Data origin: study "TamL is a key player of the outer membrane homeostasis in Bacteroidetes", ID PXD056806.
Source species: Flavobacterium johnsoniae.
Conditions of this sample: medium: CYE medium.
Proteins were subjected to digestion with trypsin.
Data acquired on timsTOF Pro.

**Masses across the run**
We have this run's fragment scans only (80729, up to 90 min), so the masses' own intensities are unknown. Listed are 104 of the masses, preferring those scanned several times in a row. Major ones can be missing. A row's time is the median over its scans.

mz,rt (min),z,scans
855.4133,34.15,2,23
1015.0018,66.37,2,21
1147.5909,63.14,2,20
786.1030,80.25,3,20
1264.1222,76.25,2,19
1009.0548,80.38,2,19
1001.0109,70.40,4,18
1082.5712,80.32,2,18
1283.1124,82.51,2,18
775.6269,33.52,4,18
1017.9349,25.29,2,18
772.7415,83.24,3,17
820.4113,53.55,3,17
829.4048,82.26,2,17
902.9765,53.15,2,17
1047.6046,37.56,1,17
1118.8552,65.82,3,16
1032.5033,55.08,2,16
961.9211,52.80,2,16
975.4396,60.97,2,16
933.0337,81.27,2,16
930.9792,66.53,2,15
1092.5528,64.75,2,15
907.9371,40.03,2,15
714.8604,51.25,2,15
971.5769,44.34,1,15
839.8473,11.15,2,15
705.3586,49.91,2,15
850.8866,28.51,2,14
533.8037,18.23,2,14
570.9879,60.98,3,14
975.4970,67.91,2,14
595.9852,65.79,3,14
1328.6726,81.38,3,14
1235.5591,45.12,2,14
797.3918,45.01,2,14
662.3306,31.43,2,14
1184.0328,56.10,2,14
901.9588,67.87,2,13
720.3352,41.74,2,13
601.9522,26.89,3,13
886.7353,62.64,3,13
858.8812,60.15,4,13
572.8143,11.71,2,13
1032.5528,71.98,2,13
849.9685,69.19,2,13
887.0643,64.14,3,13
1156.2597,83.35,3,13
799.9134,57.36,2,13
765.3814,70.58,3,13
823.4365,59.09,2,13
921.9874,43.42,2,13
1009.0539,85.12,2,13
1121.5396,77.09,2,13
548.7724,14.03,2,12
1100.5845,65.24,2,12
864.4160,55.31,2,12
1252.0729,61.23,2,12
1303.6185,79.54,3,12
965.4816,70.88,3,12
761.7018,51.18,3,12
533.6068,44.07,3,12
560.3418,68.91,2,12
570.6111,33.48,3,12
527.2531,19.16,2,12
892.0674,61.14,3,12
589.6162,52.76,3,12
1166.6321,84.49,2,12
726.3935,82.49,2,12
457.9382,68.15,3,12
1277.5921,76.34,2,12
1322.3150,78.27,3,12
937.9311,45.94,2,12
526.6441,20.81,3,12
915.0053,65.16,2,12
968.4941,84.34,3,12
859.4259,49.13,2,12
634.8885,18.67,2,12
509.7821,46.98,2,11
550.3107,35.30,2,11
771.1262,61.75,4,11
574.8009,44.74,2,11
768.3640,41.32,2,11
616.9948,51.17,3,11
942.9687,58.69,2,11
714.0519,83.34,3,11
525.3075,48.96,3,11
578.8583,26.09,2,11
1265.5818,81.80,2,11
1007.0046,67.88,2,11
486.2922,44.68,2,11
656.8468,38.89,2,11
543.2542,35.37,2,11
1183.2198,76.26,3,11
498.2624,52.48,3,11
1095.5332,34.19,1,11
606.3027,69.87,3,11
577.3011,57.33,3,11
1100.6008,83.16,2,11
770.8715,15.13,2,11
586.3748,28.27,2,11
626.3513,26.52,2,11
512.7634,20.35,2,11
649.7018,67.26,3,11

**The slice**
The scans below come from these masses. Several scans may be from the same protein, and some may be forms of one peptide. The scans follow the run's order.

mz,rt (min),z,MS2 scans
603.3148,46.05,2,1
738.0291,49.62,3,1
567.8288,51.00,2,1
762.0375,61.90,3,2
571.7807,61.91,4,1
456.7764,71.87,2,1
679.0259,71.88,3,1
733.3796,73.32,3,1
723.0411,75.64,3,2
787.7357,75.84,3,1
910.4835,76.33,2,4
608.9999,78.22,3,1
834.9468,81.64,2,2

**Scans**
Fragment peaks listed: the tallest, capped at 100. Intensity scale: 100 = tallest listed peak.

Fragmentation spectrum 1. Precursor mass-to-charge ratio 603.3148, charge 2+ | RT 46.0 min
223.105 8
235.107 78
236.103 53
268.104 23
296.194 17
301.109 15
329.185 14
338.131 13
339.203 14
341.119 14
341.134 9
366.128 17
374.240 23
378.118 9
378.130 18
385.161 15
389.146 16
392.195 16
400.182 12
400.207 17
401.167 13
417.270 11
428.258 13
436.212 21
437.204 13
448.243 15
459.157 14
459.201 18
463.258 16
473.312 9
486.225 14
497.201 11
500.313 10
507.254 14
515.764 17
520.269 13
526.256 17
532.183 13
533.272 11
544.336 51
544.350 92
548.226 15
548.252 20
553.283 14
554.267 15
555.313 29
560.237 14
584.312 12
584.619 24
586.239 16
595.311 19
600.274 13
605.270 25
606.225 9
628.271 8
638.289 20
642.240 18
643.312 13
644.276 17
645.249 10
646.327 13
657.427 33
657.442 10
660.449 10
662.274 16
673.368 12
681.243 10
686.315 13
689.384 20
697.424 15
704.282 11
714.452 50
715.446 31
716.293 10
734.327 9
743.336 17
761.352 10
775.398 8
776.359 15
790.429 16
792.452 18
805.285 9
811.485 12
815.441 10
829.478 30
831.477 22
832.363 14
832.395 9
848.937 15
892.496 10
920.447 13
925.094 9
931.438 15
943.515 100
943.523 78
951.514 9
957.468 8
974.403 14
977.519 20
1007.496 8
What each peak is: no ion series assigned
Call: unknown

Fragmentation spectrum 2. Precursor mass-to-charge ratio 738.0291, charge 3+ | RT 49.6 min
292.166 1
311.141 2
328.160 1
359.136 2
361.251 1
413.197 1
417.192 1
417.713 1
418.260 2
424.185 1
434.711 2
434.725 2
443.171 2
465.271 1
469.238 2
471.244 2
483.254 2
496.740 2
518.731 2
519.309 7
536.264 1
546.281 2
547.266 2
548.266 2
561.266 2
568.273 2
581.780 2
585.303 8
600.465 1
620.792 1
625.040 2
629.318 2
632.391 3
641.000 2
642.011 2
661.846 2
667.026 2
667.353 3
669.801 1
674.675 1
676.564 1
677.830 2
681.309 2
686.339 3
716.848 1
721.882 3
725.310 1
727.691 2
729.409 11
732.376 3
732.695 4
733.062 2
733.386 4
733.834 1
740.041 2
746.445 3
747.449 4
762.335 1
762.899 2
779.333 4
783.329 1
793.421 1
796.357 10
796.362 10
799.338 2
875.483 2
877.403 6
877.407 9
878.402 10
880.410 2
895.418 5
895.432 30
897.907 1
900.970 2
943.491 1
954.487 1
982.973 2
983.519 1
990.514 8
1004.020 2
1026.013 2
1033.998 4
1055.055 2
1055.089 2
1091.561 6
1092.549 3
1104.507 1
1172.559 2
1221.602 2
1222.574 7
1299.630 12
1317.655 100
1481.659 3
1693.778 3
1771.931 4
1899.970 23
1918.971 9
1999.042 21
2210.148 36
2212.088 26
What each peak is: {"311.141": "b2", "361.251": "y3", "418.260": "y4", "496.740": "b8^2", "519.309": "y5", "546.281": "y10^2", "561.266": "b9^2", "632.391": "y6", "725.310": "b12-NH3^2", "729.409": "y7-NH3", "733.834": "b12^2", "746.445": "y7", "779.333": "b6-NH3", "796.362": "b6", "875.483": "y8", "877.407": "b7-H2O", "878.402": "b7-NH3", "895.432": "b7", "897.907": "b15^2", "982.973": "b17^2", "990.514": "y9", "1091.561": "y10", "1104.507": "b9-NH3", "1222.574": "b10", "1299.630": "y12-H2O", "1317.655": "y12", "1693.778": "b14", "2212.088": "prec"}
Call: YFKQDNVPETDENITGLTK
Probability correct: 99%
Protein: NADH dehydrogenase subunit L (nuoL, A5FKJ6)

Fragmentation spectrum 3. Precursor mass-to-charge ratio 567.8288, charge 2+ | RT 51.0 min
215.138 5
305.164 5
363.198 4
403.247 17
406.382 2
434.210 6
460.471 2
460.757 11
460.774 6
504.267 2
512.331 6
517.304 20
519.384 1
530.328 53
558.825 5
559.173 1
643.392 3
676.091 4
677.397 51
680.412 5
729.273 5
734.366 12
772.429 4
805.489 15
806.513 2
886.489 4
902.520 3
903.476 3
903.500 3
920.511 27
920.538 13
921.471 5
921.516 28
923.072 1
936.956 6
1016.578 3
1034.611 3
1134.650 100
What each peak is: {"215.138": "b2", "403.247": "y6^2", "460.757": "y7^2", "517.304": "y8^2", "530.328": "y4", "558.825": "prec-H2O^2", "677.397": "y5", "734.366": "b6", "805.489": "y6", "902.520": "y7-H2O", "903.500": "y7-NH3", "920.511": "y7", "921.516": "y7 13C", "1016.578": "y8-NH3", "1134.650": "prec"}
Call: TLDKFEIIR
Probability correct: 99%
Protein: Transcriptional regulator (BKM63_10570, A0A1J7BTN7)

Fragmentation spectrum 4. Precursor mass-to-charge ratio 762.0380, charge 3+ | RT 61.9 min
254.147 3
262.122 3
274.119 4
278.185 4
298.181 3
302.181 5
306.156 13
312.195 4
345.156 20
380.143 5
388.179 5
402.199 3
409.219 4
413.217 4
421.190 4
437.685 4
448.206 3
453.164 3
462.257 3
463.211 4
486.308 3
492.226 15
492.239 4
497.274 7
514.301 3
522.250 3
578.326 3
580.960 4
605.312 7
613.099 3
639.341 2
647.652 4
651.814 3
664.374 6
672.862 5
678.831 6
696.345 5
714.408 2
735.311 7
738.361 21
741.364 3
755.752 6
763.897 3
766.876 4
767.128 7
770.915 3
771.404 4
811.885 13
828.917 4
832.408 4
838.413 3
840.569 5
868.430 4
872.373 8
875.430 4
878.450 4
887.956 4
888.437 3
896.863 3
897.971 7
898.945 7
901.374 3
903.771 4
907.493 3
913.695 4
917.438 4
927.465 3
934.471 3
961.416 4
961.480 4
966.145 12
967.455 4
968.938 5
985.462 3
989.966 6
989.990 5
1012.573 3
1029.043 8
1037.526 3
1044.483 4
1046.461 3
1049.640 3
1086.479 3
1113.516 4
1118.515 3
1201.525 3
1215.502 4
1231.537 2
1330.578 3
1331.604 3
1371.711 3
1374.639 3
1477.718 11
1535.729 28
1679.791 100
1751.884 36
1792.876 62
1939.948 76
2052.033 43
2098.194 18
What each peak is: {"306.156": "y2", "345.156": "b3", "421.190": "y3", "492.226": "b4", "605.312": "b5", "696.345": "y12^2", "735.311": "y6", "738.361": "y20^3", "811.885": "y15^2", "868.430": "b17^2", "872.373": "y7", "888.437": "y17-NH3^2", "961.480": "y18-H2O^2", "967.455": "y8-H2O", "985.462": "y8", "989.966": "b19^2", "1374.639": "y12-NH3", "1535.729": "y14", "1679.791": "y16", "1792.876": "y17", "1939.948": "y18"}
Call: AC[Carbamidomethyl]LFLGSGSVIHGLHGEQDMR
Probability correct: 99%
Protein: NADH dehydrogenase subunit L (nuoL, A5FKJ6)

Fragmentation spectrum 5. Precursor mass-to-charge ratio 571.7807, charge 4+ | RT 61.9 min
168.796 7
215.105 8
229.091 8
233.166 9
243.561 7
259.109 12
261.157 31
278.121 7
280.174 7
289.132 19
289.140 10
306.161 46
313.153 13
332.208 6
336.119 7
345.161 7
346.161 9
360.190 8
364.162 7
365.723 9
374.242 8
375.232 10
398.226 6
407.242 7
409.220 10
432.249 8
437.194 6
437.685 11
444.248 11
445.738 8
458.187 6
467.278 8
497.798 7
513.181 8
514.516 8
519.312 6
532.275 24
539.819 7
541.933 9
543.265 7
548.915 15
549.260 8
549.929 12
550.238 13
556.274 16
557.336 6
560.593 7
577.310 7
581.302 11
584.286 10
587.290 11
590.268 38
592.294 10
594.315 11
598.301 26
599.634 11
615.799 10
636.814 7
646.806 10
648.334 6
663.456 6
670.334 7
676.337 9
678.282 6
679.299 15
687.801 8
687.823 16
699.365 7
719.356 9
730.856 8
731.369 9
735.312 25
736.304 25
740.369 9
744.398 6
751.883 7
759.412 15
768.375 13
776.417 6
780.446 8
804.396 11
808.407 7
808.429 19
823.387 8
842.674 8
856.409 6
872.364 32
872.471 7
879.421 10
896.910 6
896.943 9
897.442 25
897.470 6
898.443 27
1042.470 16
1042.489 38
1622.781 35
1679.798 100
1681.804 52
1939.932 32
The same neutral mass as scan 4, at another charge and at about the same time. The peaks in common include that scan's b3, y2, y6, y7, y16 and y18.
What each peak is: {"289.132": "y2-NH3", "306.161": "y2", "345.161": "b3", "374.242": "internal LFL", "407.242": "internal VIHG", "560.593": "y16^3", "587.290": "b5-H2O", "590.268": "y10^2", "598.301": "y17^3", "646.806": "y11^2", "678.282": "y5", "687.823": "y12-NH3^2", "730.856": "y13-H2O^2", "735.312": "y6", "768.375": "y14^2", "872.364": "y7", "896.943": "y17^2", "1042.470": "y9", "1622.781": "y15", "1679.798": "y16", "1939.932": "y18"}
Call: AC[Carbamidomethyl]LFLGSGSVIHGLHGEQDMR
Probability correct: 99%
Protein: NADH dehydrogenase subunit L (nuoL, A5FKJ6)

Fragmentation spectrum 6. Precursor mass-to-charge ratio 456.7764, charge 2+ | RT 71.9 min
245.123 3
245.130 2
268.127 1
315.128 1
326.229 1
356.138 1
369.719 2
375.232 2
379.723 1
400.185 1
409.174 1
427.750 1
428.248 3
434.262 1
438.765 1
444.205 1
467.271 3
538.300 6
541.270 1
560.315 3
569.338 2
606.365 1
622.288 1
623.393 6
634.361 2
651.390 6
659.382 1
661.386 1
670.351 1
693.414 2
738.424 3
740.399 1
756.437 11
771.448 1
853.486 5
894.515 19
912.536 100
What each peak is: {"245.123": "y2-NH3", "369.719": "b7^2", "375.232": "y3", "467.271": "b4", "538.300": "b5", "560.315": "y5", "623.393": "a6", "634.361": "b6-NH3", "651.390": "b6", "659.382": "y6", "738.424": "b7", "756.437": "y7", "912.536": "prec"}
Call: RPVNALSR
Probability correct: 90%
Protein: NADH dehydrogenase subunit L (nuoL, A5FKJ6)

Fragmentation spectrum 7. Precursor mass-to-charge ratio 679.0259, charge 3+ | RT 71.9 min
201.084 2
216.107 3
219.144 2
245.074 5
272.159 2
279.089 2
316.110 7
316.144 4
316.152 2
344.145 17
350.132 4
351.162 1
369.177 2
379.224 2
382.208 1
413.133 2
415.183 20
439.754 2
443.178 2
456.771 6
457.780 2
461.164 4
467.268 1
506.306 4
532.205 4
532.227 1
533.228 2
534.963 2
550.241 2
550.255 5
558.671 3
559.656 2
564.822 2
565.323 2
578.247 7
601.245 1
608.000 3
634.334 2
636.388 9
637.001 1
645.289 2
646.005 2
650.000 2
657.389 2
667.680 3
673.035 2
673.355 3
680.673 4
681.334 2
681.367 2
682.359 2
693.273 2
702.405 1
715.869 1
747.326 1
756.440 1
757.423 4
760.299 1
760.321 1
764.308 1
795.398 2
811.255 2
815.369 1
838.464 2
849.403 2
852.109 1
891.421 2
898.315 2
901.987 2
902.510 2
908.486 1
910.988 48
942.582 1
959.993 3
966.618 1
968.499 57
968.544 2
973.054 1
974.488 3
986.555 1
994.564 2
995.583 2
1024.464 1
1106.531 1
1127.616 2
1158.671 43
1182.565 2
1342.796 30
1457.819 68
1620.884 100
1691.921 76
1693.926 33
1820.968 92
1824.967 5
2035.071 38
What each peak is: {"272.159": "internal ALS", "316.152": "a3", "344.145": "b3", "350.132": "internal AYD", "382.208": "internal PVNA", "415.183": "b4", "456.771": "y8^2", "506.306": "y9^2", "578.247": "b5", "636.388": "y11^2", "646.005": "y17^3", "673.355": "prec-NH3^3", "693.273": "b6", "756.440": "y7", "764.308": "b7", "795.398": "b14^2", "901.987": "y16-H2O^2", "910.988": "y16^2", "959.993": "y17-NH3^2", "968.499": "y17^2", "1024.464": "b9", "1158.671": "y10", "1342.796": "y12", "1457.819": "y13", "1620.884": "y14", "1691.921": "y15", "1820.968": "y16", "2035.071": "prec"}
Call: VDEAYDAIFVRPVNALSR
Probability correct: 99%
Protein: NADH dehydrogenase subunit L (nuoL, A5FKJ6)

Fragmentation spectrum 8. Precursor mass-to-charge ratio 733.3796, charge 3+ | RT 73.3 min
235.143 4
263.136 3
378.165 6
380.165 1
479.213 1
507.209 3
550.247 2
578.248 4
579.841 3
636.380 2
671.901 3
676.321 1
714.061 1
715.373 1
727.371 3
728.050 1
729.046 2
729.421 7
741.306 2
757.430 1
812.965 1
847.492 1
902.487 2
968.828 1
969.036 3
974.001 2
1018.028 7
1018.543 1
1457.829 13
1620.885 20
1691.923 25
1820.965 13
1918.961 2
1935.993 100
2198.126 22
Relative to scan 7, the neutral mass is about 163.06 Da heavier. Shared peaks include that scan's y11^2, y13, y14, y15 and y16. Moved by the same mass: scan 7's b3 to 507.209 (b4 here), b4 to 578.248 (b5 here), b5 to 741.306 (b6 here).
What each peak is: {"235.143": "a2", "263.136": "b2", "378.165": "b3", "479.213": "a4", "507.209": "b4", "550.247": "a5", "578.248": "b5", "579.841": "y10^2", "636.380": "y11^2", "671.901": "y12^2", "727.371": "prec-H2O^3", "729.421": "y13^2", "741.306": "b6", "1018.028": "y18^2", "1457.829": "y13", "1620.885": "y14", "1691.923": "y15", "1820.965": "y16", "1918.961": "b17-H2O", "1935.993": "y17", "2198.126": "prec"}
Call: YVDEAYDAIFVRPVNALSR
Probability correct: 99%
Protein: NADH dehydrogenase subunit L (nuoL, A5FKJ6)

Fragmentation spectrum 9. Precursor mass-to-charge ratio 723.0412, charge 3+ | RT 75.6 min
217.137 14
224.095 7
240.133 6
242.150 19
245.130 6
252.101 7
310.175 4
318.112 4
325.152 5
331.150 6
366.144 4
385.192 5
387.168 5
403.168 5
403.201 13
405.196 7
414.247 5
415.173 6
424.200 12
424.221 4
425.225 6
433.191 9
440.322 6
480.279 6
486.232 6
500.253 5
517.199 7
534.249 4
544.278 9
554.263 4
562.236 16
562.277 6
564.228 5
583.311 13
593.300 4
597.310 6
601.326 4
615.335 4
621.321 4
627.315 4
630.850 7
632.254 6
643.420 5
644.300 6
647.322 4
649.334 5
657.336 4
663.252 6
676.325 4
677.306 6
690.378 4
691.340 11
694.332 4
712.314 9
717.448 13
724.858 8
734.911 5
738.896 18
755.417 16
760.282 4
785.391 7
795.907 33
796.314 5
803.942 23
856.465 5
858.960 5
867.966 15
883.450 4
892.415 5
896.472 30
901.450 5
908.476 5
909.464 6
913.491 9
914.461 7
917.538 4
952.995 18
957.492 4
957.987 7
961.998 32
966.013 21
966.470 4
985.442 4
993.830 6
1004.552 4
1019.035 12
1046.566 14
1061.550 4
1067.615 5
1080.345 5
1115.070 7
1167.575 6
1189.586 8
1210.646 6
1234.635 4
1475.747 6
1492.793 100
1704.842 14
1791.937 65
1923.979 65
What each peak is: {"217.137": "a2", "245.130": "b2", "318.112": "internal MGE", "405.196": "a4", "433.191": "b4", "562.236": "b5", "717.448": "y6", "858.960": "y15-H2O^2", "867.966": "y15^2", "896.472": "y16^2", "917.538": "y8", "952.995": "y17-H2O^2", "961.998": "y17^2", "1046.566": "y9", "1475.747": "y13-NH3", "1492.793": "y13", "1791.937": "y16"}
Call: MIMGEIPVSYEEASELLKK
Probability correct: 90%
Protein: N-acetylmuramic acid 6-phosphate etherase (murQ, A0A1M5P4X9)

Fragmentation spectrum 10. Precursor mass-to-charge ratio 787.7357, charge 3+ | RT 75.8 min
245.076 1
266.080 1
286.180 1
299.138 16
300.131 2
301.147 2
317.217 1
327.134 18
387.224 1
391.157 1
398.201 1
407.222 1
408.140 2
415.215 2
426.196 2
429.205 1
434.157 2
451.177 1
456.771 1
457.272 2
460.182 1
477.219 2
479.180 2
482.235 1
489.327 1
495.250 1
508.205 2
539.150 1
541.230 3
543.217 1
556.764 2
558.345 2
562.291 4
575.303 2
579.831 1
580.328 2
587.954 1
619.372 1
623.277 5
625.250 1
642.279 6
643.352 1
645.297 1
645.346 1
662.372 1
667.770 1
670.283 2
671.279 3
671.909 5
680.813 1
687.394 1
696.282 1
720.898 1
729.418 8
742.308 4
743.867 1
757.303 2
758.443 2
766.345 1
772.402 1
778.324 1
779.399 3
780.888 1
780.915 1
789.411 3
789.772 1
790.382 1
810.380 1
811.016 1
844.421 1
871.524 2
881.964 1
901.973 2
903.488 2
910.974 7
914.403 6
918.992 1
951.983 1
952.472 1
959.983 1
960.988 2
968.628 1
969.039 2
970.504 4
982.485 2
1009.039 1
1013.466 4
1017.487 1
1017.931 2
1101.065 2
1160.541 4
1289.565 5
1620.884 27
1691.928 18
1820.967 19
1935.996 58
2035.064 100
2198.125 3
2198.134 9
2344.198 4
Against scan 8, this peptide measures about 163.07 Da heavier. Shared peaks include scan 8's y12^2, y13^2, y14, y15, y16 and y17. Moved by the same mass: that scan's b2 to 426.196 (b3 here), b3 to 541.230 (b4 here).
What each peak is: {"245.076": "internal DE", "299.138": "a2", "327.134": "b2", "426.196": "b3", "456.771": "y8^2", "479.180": "internal DEAY", "541.230": "b4", "671.909": "y12^2", "720.898": "y13-NH3^2", "729.418": "y13^2", "901.973": "y16-H2O^2", "959.983": "y17-NH3^2", "1009.039": "y18-H2O^2", "1620.884": "y14", "1691.928": "y15", "1820.967": "y16", "1935.996": "y17", "2035.064": "y18", "2198.125": "y19"}
Call: YYVDEAYDAIFVRPVNALSR
Probability correct: 99%
Protein: NADH dehydrogenase subunit L (nuoL, A5FKJ6)

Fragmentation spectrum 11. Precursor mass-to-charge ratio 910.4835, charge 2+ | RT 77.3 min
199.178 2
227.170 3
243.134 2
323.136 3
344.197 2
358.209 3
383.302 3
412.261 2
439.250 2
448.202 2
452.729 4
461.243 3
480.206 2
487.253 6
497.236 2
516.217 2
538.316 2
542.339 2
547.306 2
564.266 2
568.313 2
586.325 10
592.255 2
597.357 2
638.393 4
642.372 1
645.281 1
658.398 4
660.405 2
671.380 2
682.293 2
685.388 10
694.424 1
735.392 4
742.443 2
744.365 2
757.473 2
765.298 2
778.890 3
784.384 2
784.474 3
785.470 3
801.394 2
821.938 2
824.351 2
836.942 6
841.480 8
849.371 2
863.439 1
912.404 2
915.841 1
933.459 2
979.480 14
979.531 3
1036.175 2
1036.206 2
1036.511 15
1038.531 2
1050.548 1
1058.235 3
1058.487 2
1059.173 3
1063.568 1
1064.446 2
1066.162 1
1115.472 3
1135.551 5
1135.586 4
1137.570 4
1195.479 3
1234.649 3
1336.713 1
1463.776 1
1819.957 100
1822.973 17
What each peak is: {"358.209": "b3", "487.253": "b4", "568.313": "b5-H2O", "586.325": "b5", "685.388": "b6", "735.392": "y7-H2O", "784.474": "b7", "836.942": "y16^2", "841.480": "b8", "979.480": "y9", "1036.511": "y10", "1135.586": "y11", "1234.649": "y12", "1819.957": "prec"}
Call: FPIEVVVGPEFVTGSSR
Probability correct: 90%
Protein: N-acetylmuramic acid 6-phosphate etherase (murQ, A0A1M5P4X9)

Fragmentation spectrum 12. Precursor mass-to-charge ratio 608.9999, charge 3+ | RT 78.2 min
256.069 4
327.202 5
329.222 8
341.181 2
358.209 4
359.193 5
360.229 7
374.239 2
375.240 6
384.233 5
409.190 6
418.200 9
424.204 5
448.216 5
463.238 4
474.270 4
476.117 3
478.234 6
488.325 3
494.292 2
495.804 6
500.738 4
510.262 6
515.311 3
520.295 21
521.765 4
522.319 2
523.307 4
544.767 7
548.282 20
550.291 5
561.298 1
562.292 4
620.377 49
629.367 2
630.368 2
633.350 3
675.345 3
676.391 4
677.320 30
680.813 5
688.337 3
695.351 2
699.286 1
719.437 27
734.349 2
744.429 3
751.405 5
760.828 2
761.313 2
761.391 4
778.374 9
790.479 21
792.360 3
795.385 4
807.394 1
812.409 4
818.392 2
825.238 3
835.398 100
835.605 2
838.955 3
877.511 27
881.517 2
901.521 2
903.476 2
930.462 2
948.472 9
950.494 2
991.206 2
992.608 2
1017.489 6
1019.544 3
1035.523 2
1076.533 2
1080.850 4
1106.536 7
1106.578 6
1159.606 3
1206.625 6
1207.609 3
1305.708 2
What each peak is: {"359.193": "internal TGLS", "360.229": "y7^2", "374.239": "y4", "409.190": "b7-H2O^2", "418.200": "b7^2", "495.804": "y10^2", "515.311": "y11-H2O^2", "544.767": "b10-H2O^2", "548.282": "b4", "620.377": "y6", "677.320": "b5", "719.437": "y7", "778.374": "b6", "790.479": "y8", "807.394": "a7", "835.398": "b7", "877.511": "y9", "930.462": "b8-H2O", "948.472": "b8", "1017.489": "b9-H2O", "1035.523": "b9", "1106.536": "b10"}
Call: RDYIETGLSAVVFGLGK
Probability correct: 99%
Protein: NADH dehydrogenase subunit L (nuoL, A5FKJ6)

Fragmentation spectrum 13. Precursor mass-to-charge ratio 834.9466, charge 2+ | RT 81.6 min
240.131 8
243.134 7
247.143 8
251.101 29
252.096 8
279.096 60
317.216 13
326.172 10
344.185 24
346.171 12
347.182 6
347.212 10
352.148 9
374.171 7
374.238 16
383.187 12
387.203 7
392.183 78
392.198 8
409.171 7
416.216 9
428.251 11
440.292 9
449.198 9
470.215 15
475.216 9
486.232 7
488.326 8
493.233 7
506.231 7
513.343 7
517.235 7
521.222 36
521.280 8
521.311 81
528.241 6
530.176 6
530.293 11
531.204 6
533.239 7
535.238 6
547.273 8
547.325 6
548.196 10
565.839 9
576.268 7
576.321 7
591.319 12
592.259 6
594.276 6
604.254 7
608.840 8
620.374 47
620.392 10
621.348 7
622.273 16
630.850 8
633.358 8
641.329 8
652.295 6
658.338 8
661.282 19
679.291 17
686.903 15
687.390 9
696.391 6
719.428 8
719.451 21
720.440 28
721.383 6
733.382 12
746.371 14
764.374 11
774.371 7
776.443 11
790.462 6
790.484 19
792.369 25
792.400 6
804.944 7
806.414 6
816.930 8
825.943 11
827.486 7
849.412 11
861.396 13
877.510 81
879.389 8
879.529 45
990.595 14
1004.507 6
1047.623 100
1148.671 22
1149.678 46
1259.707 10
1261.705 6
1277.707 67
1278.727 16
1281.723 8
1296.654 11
Against scan 12, the neutral mass is about 156.10 Da lighter. Recurring here: scan 12's y4, y6, y7, y8 and y9. Shifted by that mass: scan 12's b4 to 392.183 (b3 here), b5 to 521.222 (b4 here), b6 to 622.273 (b5 here), b7 to 679.291 (b6 here), b8 to 792.369 (b7 here).
What each peak is: {"243.134": "internal IE", "247.143": "internal VF", "251.101": "a2", "279.096": "b2", "317.216": "y3", "374.171": "b3-H2O", "374.238": "y4", "392.183": "b3", "521.222": "b4", "521.311": "y5", "565.839": "y12-H2O^2", "594.276": "a5", "604.254": "b5-H2O", "620.374": "y6", "622.273": "b5", "630.850": "y13-NH3^2", "661.282": "b6-H2O", "679.291": "b6", "686.903": "y14-H2O^2", "687.390": "y14-NH3^2", "719.451": "y7", "774.371": "b7-H2O", "790.484": "y8", "792.369": "b7", "825.943": "prec-H2O^2", "861.396": "b8-H2O", "877.510": "y9", "990.595": "y10", "1047.623": "y11", "1148.671": "y12", "1259.707": "y13-H2O", "1277.707": "y13"}
Call: DYIETGLSAVVFGLGK
Probability correct: 99%
Protein: NADH dehydrogenase subunit L (nuoL, A5FKJ6)

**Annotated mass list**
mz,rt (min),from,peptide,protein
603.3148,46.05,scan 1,unassigned,-
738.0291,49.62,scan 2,YFKQDNVPETDENITGLTK,nuoL
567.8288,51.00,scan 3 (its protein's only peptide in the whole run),TLDKFEIIR,Transcriptional regulator (A0A1J7BTN7) (rests on one peptide)
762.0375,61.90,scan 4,AC[Carbamidomethyl]LFLGSGSVIHGLHGEQDMR,nuoL
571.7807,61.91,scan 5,AC[Carbamidomethyl]LFLGSGSVIHGLHGEQDMR,nuoL
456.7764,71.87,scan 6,RPVNALSR,nuoL
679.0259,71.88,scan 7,VDEAYDAIFVRPVNALSR,nuoL
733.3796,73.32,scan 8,YVDEAYDAIFVRPVNALSR,nuoL
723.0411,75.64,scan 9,MIMGEIPVSYEEASELLKK,murQ
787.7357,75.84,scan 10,YYVDEAYDAIFVRPVNALSR,nuoL
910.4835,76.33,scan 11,FPIEVVVGPEFVTGSSR,murQ
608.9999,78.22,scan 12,RDYIETGLSAVVFGLGK,nuoL
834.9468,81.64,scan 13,DYIETGLSAVVFGLGK,nuoL

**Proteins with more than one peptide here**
- Scans 2, 4, 5, 6, 7, 8, 10, 12 and 13: 8 peptides of NADH dehydrogenase subunit L (nuoL, A5FKJ6). These scans cover residues 344-364, 526-544, 550-569 and 572-588 of its 627 residues.
- Scans 9 and 11: 2 peptides of N-acetylmuramic acid 6-phosphate etherase (murQ, A0A1M5P4X9). These scans cover residues 176-192 and 239-257 of its 270 residues.